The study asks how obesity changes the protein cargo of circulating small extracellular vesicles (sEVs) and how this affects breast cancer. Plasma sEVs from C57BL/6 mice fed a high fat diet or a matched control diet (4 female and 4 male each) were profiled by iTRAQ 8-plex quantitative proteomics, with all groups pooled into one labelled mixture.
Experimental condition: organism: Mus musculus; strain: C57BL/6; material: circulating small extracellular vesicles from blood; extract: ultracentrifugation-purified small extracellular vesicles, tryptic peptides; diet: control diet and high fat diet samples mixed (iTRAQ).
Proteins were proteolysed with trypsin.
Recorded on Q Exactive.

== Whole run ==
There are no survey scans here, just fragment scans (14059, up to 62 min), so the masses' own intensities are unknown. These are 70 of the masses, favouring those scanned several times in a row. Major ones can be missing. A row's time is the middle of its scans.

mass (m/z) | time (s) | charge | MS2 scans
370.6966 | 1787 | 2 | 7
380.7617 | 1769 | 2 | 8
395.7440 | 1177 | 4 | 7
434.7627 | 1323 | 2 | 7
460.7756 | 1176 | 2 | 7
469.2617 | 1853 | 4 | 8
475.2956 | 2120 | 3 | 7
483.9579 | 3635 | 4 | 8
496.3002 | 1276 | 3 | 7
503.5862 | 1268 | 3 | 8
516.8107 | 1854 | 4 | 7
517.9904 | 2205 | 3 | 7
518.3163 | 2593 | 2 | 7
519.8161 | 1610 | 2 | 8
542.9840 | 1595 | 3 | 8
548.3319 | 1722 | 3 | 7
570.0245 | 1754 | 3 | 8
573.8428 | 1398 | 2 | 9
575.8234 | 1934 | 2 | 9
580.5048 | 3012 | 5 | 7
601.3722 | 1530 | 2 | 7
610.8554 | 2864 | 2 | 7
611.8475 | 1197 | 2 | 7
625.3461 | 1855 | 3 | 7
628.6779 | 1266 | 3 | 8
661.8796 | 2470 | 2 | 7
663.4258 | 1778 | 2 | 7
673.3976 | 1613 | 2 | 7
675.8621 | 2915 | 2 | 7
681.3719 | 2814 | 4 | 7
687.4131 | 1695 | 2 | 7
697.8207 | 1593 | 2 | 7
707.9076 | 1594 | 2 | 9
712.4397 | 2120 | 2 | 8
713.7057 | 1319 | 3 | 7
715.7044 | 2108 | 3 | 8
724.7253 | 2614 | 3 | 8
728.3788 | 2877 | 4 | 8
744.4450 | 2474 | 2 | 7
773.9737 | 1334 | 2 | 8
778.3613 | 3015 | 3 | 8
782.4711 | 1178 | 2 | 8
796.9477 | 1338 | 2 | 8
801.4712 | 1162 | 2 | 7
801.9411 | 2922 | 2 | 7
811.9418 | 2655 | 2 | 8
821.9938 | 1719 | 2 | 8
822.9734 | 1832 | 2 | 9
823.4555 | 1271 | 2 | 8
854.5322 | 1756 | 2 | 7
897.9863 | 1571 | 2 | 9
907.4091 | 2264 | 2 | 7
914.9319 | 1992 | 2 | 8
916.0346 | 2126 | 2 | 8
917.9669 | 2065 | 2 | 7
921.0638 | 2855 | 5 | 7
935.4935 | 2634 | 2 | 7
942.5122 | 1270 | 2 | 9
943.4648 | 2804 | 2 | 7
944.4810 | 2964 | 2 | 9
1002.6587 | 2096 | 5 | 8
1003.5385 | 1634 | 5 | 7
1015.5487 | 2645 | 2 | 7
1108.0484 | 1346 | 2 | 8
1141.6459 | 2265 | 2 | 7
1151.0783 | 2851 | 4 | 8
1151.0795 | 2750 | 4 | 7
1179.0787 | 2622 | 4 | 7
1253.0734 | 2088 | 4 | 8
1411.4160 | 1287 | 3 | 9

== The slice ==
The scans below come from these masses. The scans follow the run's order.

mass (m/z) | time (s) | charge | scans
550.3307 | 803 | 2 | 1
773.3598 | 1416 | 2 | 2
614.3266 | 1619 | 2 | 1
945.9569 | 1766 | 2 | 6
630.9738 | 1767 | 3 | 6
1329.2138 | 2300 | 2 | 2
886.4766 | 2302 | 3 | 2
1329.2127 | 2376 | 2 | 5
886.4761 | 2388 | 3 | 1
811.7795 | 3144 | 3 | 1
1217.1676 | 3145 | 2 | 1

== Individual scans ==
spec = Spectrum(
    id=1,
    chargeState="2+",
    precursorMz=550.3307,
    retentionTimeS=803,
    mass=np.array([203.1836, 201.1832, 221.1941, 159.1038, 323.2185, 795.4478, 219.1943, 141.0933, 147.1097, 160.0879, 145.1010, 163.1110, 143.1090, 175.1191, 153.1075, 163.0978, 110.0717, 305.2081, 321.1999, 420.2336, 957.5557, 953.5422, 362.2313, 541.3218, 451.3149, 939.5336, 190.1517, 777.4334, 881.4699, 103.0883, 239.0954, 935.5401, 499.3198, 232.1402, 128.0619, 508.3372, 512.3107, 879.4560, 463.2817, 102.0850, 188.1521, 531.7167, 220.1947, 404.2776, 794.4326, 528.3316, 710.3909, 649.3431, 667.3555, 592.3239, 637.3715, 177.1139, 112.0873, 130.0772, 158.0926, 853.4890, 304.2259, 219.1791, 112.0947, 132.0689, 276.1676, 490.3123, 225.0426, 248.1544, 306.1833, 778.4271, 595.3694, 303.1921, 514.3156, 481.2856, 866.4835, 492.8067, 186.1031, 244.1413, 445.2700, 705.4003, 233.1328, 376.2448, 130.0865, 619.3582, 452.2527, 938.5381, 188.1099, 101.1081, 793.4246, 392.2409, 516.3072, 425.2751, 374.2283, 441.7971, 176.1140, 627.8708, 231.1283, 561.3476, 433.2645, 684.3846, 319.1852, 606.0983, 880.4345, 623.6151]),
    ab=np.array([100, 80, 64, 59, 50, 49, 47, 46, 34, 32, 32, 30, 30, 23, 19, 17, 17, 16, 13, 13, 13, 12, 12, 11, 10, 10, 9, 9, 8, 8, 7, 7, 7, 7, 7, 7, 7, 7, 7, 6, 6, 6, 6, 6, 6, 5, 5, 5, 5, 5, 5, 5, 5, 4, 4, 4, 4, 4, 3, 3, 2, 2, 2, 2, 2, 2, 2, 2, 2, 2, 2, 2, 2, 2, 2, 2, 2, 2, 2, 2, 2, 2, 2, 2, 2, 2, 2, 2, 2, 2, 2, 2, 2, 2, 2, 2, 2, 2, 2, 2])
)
Peak labels: no ion series assigned
Candidate: no peptide assigned

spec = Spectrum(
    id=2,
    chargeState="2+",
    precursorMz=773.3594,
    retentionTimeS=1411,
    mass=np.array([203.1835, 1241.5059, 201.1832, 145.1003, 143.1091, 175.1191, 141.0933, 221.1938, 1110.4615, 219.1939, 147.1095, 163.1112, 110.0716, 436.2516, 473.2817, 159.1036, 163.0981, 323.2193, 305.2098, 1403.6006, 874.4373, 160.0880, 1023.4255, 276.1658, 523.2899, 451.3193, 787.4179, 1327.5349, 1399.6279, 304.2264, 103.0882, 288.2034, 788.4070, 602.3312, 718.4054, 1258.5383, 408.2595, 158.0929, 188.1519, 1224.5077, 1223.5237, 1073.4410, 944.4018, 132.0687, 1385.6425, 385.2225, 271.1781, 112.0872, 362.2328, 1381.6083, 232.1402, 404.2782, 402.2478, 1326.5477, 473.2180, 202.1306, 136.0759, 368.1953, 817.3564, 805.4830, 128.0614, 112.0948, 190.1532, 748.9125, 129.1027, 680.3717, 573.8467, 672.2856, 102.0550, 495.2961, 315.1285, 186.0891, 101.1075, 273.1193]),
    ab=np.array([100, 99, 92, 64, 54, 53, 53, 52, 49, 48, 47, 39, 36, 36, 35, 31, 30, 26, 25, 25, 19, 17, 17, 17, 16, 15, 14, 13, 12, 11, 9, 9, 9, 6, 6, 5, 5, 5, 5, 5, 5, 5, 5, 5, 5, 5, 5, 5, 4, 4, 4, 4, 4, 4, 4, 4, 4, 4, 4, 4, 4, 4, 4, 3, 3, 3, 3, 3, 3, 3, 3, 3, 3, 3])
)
Peak labels:
175.1191 y1
288.2034 y2
402.2478 y3
473.2817 y4
602.3312 y5
787.4179 y7
874.4373 y8
1023.4255 y9
1110.4615 y10
436.2516 b1
523.2899 b2
672.2856 b3
944.4018 b6
1073.4410 b7
1258.5383 b9
158.0929 y1-17
271.1781 y2-17
385.2225 y3-17
1241.5059 b9-17
408.2595 a1
495.2961 a2
273.1193 int. SGQ
315.1285 int. GQE
102.0550 immonium E
112.0872 immonium R-17
Candidate: [+304.2054]-MSC[+45.9877]SGQEANLR (prob. 0.90)

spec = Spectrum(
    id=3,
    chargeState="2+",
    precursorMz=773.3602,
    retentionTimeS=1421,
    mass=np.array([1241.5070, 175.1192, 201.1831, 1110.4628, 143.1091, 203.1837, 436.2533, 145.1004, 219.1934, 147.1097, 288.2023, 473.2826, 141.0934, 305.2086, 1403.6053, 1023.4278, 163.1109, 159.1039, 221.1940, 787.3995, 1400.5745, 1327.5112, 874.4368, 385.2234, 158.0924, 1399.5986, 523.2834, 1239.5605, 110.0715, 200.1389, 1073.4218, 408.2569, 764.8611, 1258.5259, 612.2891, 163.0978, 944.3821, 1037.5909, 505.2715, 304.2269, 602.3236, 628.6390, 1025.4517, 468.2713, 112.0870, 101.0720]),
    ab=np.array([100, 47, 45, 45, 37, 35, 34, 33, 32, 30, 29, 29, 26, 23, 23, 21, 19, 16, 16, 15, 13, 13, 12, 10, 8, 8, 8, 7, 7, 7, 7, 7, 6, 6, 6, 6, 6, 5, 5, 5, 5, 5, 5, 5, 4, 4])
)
Same precursor as scan 2 and at about the same time. The peaks in common include scan 2's y1, y2, y4, y5, y7, y8, y9 and y10.
Peak labels:
175.1192 y1
288.2023 y2
473.2826 y4
602.3236 y5
787.3995 y7
874.4368 y8
1023.4278 y9
1110.4628 y10
436.2533 b1
523.2834 b2
944.3821 b6
1073.4218 b7
1258.5259 b9
158.0924 y1-17
385.2234 y3-17
505.2715 b2-18
1241.5070 b9-17
408.2569 a1
764.8611 precursor-17^2
101.0720 immonium Q
112.0870 immonium R-17
Candidate: [+304.2054]-MSC[+45.9877]SGQEANLR (prob. 0.90)

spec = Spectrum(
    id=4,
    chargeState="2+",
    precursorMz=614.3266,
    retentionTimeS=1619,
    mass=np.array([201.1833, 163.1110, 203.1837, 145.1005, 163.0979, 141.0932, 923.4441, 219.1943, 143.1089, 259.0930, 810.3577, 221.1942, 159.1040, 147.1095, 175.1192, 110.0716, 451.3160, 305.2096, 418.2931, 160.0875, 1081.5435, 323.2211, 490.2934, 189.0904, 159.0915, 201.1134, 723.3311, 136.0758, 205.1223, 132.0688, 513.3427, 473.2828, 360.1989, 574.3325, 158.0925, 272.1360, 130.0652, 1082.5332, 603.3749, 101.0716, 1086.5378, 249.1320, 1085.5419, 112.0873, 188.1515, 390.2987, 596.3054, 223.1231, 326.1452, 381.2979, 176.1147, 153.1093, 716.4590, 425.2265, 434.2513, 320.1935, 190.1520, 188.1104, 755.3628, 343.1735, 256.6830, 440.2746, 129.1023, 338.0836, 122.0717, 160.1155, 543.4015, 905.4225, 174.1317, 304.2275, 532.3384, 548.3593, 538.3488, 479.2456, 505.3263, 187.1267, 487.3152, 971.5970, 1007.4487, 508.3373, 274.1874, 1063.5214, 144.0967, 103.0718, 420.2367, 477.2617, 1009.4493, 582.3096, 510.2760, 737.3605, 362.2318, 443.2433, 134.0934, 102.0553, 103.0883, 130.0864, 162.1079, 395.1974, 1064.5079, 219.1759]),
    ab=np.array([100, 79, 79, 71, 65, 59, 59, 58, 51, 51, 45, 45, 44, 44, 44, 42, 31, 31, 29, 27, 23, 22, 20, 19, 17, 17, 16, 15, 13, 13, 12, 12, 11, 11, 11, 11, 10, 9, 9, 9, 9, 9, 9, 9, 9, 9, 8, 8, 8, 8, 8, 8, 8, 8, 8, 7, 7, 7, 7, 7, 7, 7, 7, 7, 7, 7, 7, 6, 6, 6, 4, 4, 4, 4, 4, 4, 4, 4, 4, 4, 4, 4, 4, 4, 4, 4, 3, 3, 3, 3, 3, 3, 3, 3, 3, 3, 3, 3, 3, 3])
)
Peak labels:
175.1192 y1
360.1989 y3
473.2828 y4
574.3325 y5
723.3311 y6
810.3577 y7
418.2931 b1
505.3263 b2
755.3628 b4
158.0925 y1-17
272.1360 y2-17
343.1735 y3-17
487.3152 b2-18
737.3605 b4-18
390.2987 a1
112.0873 immonium R-17
Candidate: [+304.2054]-ISC[+45.9877]TIANR (prob. 0.90)

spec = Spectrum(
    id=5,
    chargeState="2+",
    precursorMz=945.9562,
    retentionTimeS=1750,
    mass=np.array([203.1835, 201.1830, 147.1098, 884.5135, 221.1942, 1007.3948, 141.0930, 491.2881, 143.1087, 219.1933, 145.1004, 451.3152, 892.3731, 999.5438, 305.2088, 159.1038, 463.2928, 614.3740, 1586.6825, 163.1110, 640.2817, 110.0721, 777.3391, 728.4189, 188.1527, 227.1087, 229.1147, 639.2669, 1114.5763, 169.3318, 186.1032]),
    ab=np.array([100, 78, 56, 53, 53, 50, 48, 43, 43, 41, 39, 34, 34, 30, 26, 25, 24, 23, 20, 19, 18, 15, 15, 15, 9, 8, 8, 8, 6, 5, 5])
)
Peak labels:
451.3152 y1
614.3740 y2
728.4189 y3
884.5135 y5
999.5438 y6
1114.5763 y7
491.2881 b1
640.2817 b2
777.3391 b3
892.3731 b4
1007.3948 b5
639.2669 b8^2
463.2928 a1
110.0721 immonium H
305.2088 cleaved tag
Candidate: [+304.2054]-WC[+45.9877]HDN[+0.9840]GVNYK[+304.2054] (prob. 0.90)

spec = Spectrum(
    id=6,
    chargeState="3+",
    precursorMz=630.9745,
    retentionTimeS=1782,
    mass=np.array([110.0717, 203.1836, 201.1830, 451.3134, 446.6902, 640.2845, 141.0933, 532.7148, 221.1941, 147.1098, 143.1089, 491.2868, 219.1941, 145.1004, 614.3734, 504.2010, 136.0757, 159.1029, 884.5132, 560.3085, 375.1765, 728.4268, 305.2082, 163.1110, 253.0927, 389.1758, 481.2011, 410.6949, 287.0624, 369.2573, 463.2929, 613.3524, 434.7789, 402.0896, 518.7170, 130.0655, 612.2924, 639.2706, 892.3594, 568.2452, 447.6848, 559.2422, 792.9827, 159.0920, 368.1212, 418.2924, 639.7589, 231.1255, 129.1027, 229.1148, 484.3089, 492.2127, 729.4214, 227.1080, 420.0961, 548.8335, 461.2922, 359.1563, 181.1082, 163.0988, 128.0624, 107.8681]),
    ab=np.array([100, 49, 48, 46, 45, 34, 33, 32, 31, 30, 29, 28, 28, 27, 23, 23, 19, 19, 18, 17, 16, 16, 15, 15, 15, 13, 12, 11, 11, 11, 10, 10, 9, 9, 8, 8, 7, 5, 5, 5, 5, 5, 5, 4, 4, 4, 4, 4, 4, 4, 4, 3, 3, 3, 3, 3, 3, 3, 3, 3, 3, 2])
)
The same neutral mass as scan 5, in a different charge state. Recurring here: scan 5's b1, b2, b4, b8^2, y1, y2, y3 and y5.
Peak labels:
451.3134 y1
614.3734 y2
728.4268 y3
884.5132 y5
491.2868 b1
640.2845 b2
389.1758 b3^2
892.3594 b4
446.6902 b4^2
504.2010 b5^2
532.7148 b6^2
639.2706 b8^2
463.2929 a1
612.2924 a2
253.0927 int. HD
287.0624 int. C[+45.9877]H
402.0896 int. C[+45.9877]HD
110.0717 immonium H
136.0757 immonium Y
159.0920 immonium W
305.2082 cleaved tag
Candidate: [+304.2054]-WC[+45.9877]HDN[+0.9840]GVNYK[+304.2054] (prob. 0.90)

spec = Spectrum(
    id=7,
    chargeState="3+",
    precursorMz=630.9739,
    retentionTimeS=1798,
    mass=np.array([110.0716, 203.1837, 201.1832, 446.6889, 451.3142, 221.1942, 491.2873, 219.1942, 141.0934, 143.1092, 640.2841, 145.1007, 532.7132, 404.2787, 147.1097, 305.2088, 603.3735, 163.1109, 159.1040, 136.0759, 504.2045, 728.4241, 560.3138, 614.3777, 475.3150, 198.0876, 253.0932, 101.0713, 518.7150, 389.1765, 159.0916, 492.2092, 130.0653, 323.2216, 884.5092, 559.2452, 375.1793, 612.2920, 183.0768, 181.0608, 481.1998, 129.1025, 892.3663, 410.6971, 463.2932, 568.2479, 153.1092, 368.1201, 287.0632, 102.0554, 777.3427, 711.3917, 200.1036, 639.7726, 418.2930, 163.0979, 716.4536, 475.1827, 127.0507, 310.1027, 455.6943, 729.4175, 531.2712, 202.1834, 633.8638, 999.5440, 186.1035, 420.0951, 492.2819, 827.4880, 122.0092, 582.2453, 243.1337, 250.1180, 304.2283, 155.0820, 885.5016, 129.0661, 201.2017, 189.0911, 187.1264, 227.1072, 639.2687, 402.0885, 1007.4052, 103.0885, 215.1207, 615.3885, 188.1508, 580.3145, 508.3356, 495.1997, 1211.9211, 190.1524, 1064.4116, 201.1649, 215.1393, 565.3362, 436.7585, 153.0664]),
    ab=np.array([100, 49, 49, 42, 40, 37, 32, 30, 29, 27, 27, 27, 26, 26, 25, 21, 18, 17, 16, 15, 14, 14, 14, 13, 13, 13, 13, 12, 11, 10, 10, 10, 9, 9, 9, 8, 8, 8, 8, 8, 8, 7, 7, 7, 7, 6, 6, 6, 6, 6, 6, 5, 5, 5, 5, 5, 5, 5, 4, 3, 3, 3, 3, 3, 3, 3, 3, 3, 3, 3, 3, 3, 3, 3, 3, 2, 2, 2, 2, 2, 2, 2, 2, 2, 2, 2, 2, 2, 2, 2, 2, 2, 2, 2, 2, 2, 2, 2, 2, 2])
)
Same precursor as scan 6 and at about the same time. Shared peaks include scan 6's b4^2, b5^2, b6^2, b8^2, y1, y2, y3 and y5.
Peak labels:
451.3142 y1
614.3777 y2
728.4241 y3
827.4880 y4
884.5092 y5
999.5440 y6
491.2873 b1
640.2841 b2
777.3427 b3
389.1765 b3^2
892.3663 b4
446.6889 b4^2
1007.4052 b5
504.2045 b5^2
1064.4116 b6
532.7132 b6^2
582.2453 b7^2
639.2687 b8^2
711.3917 y3-17
495.1997 b5-18^2
463.2932 a1
612.2920 a2
368.1201 int. HDN[+0.9840]
402.0885 int. C[+45.9877]HD
110.0716 immonium H
136.0759 immonium Y
159.0916 immonium W
305.2088 cleaved tag
Candidate: [+304.2054]-WC[+45.9877]HDN[+0.9840]GVNYK[+304.2054] (prob. 0.90)

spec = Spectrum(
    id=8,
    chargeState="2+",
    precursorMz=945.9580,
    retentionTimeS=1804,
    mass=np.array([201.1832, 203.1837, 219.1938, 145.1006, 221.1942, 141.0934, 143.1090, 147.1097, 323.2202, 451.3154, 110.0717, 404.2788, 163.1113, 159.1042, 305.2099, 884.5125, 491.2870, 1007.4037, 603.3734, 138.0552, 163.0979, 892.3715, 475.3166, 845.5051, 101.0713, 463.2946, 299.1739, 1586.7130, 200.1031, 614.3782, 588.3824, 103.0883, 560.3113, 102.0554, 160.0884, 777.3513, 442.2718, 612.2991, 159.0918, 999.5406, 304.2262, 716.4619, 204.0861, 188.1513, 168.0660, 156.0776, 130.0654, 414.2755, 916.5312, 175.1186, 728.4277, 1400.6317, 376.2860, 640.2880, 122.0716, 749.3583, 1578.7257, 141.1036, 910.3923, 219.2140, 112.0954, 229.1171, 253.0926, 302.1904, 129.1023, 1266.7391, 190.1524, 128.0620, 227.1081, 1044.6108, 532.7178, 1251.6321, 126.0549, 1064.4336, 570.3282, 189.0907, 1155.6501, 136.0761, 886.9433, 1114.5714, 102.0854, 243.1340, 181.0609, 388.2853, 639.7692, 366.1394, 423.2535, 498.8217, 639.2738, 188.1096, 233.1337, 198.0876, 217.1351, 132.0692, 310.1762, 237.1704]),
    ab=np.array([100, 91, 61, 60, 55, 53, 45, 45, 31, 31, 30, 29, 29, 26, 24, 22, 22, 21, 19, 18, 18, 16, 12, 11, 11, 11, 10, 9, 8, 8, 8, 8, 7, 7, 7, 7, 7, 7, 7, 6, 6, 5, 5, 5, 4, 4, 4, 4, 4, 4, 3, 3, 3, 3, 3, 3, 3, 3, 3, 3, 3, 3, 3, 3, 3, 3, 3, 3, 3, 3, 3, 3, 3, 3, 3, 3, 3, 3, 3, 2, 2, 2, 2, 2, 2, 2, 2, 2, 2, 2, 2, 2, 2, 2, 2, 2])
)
Same neutral mass as scan 6, in a different charge state and at about the same time. Recurring here: scan 6's b2, b4, b6^2, b8^2, y1, y2, y3 and y5.
Peak labels:
451.3154 y1
614.3782 y2
728.4277 y3
884.5125 y5
999.5406 y6
1114.5714 y7
1251.6321 y8
1400.6317 y9
491.2870 b1
640.2880 b2
777.3513 b3
892.3715 b4
1007.4037 b5
1064.4336 b6
532.7178 b6^2
639.2738 b8^2
463.2946 a1
612.2991 a2
749.3583 a3
110.0717 immonium H
136.0761 immonium Y
159.0918 immonium W
Candidate: [+304.2054]-WC[+45.9877]HDN[+0.9840]GVNYK[+304.2054] (prob. 0.90)

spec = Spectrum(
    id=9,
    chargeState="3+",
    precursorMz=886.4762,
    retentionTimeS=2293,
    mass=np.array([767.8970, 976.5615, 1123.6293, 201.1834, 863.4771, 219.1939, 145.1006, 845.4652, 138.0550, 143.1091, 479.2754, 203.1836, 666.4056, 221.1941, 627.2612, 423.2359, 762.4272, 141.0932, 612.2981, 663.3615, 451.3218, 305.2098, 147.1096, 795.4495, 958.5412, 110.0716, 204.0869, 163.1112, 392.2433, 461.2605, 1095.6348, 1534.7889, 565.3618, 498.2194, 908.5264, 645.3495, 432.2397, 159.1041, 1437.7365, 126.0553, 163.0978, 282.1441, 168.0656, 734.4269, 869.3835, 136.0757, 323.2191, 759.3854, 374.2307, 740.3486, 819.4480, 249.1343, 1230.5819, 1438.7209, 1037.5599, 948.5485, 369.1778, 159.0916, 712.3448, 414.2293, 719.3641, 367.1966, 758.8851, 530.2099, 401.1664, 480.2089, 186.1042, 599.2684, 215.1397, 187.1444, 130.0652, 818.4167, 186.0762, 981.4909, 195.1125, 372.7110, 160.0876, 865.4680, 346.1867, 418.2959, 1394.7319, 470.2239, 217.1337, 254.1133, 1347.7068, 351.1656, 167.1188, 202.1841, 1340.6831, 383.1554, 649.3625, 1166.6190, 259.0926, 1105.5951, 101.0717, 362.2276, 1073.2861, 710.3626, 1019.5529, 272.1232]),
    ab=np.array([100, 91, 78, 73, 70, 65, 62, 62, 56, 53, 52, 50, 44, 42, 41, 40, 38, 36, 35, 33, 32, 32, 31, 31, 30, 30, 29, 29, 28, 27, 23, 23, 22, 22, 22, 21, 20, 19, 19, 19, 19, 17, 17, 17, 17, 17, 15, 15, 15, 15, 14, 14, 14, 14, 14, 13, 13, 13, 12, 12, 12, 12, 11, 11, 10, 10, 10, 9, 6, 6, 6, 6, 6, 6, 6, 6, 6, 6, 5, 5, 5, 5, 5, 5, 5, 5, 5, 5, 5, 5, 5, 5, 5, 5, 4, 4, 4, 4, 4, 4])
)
Peak labels:
451.3218 y1
565.3618 y2
666.4056 y3
795.4495 y4
908.5264 y5
1166.6190 y7
1340.6831 y9
1437.7365 y10
1534.7889 y11
767.8970 y11^2
392.2433 b1
479.2754 b2
663.3615 b4
762.4272 b5
863.4771 b6
976.5615 b7
1123.6293 b8
710.3626 y10-18^2
758.8851 y11-18^2
759.3854 y11-17^2
461.2605 b2-18
645.3495 b4-18
845.4652 b6-18
958.5412 b7-18
1095.6348 a8
167.1188 int. PP-28
187.1444 int. TL-28
195.1125 int. PP
215.1397 int. TL
254.1133 int. SPS-18
259.0926 int. EE
272.1232 int. SPS
282.1441 int. PPS
369.1778 int. PPSS
401.1664 int. PSSE
498.2194 int. PPSSE
530.2099 int. PSSEE
627.2612 int. PPSSEE
305.2098 cleaved tag
Candidate: [iTRAQ8plex]-SSPSVTLFPPSSEELETNK[iTRAQ8plex] (prob. 0.99)

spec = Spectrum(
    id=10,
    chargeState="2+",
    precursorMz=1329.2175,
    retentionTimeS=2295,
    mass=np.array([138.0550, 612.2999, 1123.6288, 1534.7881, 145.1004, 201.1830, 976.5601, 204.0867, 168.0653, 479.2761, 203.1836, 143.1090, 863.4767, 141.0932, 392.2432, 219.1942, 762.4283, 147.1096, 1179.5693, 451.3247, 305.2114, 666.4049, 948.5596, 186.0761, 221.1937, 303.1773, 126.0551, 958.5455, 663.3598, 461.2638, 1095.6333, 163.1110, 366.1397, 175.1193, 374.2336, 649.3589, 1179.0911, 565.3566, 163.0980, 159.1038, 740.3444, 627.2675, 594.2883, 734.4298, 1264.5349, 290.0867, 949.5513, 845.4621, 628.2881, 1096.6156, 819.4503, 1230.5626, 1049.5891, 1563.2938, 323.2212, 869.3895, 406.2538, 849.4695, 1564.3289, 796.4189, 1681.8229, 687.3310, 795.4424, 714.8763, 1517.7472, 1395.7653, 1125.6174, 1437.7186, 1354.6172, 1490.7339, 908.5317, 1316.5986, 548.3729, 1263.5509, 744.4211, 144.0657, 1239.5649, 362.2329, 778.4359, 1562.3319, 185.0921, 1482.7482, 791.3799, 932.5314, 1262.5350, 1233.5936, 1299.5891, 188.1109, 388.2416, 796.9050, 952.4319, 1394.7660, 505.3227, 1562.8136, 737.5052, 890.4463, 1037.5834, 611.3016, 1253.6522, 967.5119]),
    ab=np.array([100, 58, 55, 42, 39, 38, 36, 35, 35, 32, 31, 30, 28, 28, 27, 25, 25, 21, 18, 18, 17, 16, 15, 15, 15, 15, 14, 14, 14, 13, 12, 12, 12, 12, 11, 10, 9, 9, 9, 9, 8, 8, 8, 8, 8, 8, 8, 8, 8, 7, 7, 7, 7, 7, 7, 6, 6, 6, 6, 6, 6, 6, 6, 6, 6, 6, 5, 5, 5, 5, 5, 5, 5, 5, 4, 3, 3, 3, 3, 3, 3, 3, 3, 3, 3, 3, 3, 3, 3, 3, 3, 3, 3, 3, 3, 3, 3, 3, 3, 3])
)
The same neutral mass as scan 9, in a different charge state and at about the same time. Recurring here: scan 9's b7, b8, y2, y3, y4, y5, y10 and y11.
Peak labels:
565.3566 y2
666.4049 y3
795.4424 y4
908.5317 y5
1037.5834 y6
1253.6522 y8
1437.7186 y10
1534.7881 y11
392.2432 b1
479.2761 b2
663.3598 b4
762.4283 b5
863.4767 b6
976.5601 b7
1123.6288 b8
1517.7472 y11-17
461.2638 b2-18
744.4211 b5-18
845.4621 b6-18
958.5455 b7-18
734.4298 a5
948.5596 a7
1095.6333 a8
305.2114 cleaved tag
Candidate: [iTRAQ8plex]-SSPSVTLFPPSSEELETNK[iTRAQ8plex] (prob. 0.90)

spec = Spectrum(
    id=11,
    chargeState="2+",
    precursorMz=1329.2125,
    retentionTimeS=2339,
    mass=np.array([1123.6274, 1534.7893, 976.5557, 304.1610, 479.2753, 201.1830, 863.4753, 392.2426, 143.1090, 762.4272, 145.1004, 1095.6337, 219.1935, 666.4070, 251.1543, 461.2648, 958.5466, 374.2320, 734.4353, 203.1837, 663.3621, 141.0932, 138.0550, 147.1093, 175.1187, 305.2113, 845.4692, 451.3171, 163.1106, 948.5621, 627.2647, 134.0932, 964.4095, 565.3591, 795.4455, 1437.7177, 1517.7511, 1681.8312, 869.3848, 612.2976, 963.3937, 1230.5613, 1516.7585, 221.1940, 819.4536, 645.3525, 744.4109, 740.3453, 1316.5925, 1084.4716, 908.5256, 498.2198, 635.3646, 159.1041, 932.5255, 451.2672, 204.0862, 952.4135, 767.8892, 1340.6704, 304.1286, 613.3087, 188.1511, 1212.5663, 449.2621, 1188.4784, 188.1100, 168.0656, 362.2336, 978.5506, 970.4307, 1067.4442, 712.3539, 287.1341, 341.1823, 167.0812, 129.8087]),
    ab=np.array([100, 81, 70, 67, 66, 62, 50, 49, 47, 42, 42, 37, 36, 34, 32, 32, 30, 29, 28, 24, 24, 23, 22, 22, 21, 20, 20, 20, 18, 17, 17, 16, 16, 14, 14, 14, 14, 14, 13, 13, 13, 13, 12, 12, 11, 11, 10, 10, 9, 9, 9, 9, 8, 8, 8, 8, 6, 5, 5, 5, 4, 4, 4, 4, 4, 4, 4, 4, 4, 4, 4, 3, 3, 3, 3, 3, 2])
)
Same neutral mass as scan 9, in a different charge state. Recurring here: scan 9's y2, y3, y4, y5, y9, y10, y11 and y11^2.
Peak labels:
451.3171 y1
565.3591 y2
666.4070 y3
795.4455 y4
908.5256 y5
1340.6704 y9
1437.7177 y10
1534.7893 y11
767.8892 y11^2
1681.8312 y12
392.2426 b1
479.2753 b2
663.3621 b4
762.4272 b5
863.4753 b6
976.5557 b7
1123.6274 b8
1516.7585 y11-18
1517.7511 y11-17
461.2648 b2-18
645.3525 b4-18
744.4109 b5-18
845.4692 b6-18
958.5466 b7-18
635.3646 a4
734.4353 a5
948.5621 a7
1095.6337 a8
498.2198 int. PPSSE
305.2113 cleaved tag
Candidate: [iTRAQ8plex]-SSPSVTLFPPSSEELETNK[iTRAQ8plex] (prob. 0.99)

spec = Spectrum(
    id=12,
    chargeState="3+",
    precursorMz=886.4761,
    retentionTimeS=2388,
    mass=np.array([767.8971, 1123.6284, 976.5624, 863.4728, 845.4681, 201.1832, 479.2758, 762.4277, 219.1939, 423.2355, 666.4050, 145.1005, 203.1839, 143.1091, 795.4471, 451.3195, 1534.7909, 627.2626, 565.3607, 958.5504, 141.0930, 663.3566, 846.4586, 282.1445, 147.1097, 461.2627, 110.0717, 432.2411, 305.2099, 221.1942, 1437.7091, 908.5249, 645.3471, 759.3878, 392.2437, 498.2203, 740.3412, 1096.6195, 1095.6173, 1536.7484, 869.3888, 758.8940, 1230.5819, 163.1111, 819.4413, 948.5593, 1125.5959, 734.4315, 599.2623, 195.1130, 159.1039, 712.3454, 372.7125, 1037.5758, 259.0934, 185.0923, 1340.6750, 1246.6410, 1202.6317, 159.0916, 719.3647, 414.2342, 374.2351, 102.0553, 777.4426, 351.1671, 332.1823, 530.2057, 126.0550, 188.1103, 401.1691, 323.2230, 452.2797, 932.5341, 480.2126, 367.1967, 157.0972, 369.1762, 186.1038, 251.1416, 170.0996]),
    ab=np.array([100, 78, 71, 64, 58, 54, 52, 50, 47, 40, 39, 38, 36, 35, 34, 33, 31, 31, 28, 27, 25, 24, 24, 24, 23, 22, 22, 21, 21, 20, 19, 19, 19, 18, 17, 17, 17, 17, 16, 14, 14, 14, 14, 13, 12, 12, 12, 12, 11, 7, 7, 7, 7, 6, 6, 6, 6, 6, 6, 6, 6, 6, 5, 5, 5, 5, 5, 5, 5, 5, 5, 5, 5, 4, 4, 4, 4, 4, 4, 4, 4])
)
The same precursor as scan 9, but 2 min later. The peaks in common include that scan's y2, y3, y4, y5, y9, y10, y11 and y11^2.
Peak labels:
451.3195 y1
565.3607 y2
666.4050 y3
795.4471 y4
908.5249 y5
1037.5758 y6
1340.6750 y9
1437.7091 y10
719.3647 y10^2
1534.7909 y11
767.8971 y11^2
392.2437 b1
479.2758 b2
663.3566 b4
762.4277 b5
863.4728 b6
976.5624 b7
1123.6284 b8
777.4426 y4-18
758.8940 y11-18^2
759.3878 y11-17^2
461.2627 b2-18
645.3471 b4-18
845.4681 b6-18
958.5504 b7-18
734.4315 a5
948.5593 a7
157.0972 int. SP-28
185.0923 int. SP
195.1130 int. PP
259.0934 int. EE
282.1445 int. PPS
369.1762 int. PPSS
498.2203 int. PPSSE
530.2057 int. PSSEE
627.2626 int. PPSSEE
102.0553 immonium E
305.2099 cleaved tag
Candidate: [iTRAQ8plex]-SSPSVTLFPPSSEELETNK[iTRAQ8plex] (prob. 0.99)

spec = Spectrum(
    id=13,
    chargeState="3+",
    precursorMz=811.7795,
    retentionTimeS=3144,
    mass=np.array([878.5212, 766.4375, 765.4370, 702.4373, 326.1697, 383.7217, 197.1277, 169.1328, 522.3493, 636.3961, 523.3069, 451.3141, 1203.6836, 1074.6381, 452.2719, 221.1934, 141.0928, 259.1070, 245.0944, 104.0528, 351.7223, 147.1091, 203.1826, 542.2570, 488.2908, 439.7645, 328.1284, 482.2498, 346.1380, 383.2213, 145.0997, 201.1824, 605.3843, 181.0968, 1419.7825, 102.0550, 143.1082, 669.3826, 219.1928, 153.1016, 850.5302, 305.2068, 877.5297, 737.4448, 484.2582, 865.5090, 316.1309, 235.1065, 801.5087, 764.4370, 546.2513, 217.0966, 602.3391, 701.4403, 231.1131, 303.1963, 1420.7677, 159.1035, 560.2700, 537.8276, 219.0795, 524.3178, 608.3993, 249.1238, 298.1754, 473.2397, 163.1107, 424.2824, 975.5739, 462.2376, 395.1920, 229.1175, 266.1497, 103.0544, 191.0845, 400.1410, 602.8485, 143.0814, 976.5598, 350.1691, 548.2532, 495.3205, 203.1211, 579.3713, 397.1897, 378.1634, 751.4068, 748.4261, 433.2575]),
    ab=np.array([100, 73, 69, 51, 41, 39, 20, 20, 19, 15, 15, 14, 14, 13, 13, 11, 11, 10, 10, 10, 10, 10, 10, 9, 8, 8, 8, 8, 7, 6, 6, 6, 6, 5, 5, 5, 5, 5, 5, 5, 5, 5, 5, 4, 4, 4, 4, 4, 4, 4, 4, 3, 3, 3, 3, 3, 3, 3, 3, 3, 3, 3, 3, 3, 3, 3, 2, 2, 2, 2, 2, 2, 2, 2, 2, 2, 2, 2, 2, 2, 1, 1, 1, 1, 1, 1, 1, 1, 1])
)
Peak labels:
451.3141 y1
522.3493 y2
669.3826 y3
766.4375 y4
383.7217 y4^2
865.5090 y5
433.2575 y5^2
452.2719 b1
636.3961 b3
765.4370 b4
878.5212 b5
975.5739 b6
1074.6381 b7
1203.6836 b8
605.3843 y3-64
702.4373 y4-64
748.4261 y4-18
351.7223 y4-64^2
801.5087 y5-64
1419.7825 b10-18
424.2824 a1
495.3205 a2
608.3993 a3
737.4448 a4
850.5302 a5
169.1328 int. PV-28
191.0845 int. SM-28
197.1277 int. PV
203.1211 int. MV-28
217.0966 int. PM[Oxidation]-28
219.0795 int. SM
229.1175 int. VE
231.1131 int. MV
235.1065 int. FS
245.0944 int. PM[Oxidation]
316.1309 int. PM[Oxidation]A
326.1697 int. PVE
560.2700 int. PVEFS
102.0550 immonium E
104.0528 immonium M
Candidate: [iTRAQ8plex]-FALEIPVEFSMVPM[Oxidation]AK[iTRAQ8plex] (prob. 0.99)

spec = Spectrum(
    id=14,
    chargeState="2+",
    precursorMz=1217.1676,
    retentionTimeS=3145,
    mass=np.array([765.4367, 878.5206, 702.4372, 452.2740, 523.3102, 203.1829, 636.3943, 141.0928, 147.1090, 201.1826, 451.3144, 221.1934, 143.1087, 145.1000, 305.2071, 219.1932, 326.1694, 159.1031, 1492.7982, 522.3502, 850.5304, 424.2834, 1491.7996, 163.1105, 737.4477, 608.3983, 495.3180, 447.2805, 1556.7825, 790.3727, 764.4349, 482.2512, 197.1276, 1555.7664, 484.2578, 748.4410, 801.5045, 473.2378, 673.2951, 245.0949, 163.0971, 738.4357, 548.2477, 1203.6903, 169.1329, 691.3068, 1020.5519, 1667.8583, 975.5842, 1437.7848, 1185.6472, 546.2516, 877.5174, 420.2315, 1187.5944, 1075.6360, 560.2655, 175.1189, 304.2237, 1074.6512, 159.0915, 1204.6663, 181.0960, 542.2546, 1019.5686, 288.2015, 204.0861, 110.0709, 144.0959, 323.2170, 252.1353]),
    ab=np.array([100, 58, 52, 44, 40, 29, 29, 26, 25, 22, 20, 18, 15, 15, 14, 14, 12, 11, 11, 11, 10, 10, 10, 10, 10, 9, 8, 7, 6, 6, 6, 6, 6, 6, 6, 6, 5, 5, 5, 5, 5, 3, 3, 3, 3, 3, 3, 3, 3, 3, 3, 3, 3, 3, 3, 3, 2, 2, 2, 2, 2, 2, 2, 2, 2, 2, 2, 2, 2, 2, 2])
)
The same neutral mass as scan 13, at another charge and at about the same time. A modification may sit on another residue here, which would move the fragments between the two sites. The peaks in common include scan 13's b3, b4, b5, b6, b7, b8, y1 and y2.
Peak labels:
451.3144 y1
522.3502 y2
452.2740 b1
523.3102 b2
636.3943 b3
765.4367 b4
878.5206 b5
975.5842 b6
1074.6512 b7
1203.6903 b8
1437.7848 b10
1491.7996 y11-64
424.2834 a1
495.3180 a2
608.3983 a3
737.4477 a4
850.5304 a5
169.1329 int. PV-28
197.1276 int. PV
326.1694 int. PVE
473.2378 int. PVEF
560.2655 int. PVEFS
305.2071 cleaved tag
1492.7982 y11-64+i
Candidate: [iTRAQ8plex]-FALEIPVEFSM[Oxidation]VPMAK[iTRAQ8plex] (prob. 0.60); or [iTRAQ8plex]-FALEIPVEFSMVPM[Oxidation]AK[iTRAQ8plex] (prob. 0.40)

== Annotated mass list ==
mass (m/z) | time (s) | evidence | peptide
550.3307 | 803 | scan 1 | unknown
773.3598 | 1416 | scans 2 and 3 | [+304.2054]-MSC[+45.9877]SGQEANLR
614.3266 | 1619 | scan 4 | [+304.2054]-ISC[+45.9877]TIANR
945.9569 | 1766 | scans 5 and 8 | [+304.2054]-WC[+45.9877]HDN[+0.9840]GVNYK[+304.2054]
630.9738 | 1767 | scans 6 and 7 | [+304.2054]-WC[+45.9877]HDN[+0.9840]GVNYK[+304.2054]
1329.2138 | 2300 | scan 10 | [iTRAQ8plex]-SSPSVTLFPPSSEELETNK[iTRAQ8plex]
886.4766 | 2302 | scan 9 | [iTRAQ8plex]-SSPSVTLFPPSSEELETNK[iTRAQ8plex]
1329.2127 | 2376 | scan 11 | [iTRAQ8plex]-SSPSVTLFPPSSEELETNK[iTRAQ8plex]
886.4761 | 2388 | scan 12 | [iTRAQ8plex]-SSPSVTLFPPSSEELETNK[iTRAQ8plex]
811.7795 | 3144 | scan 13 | [iTRAQ8plex]-FALEIPVEFSMVPM[Oxidation]AK[iTRAQ8plex]
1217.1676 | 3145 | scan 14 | [iTRAQ8plex]-FALEIPVEFSM[Oxidation]VPMAK[iTRAQ8plex] (site uncertain)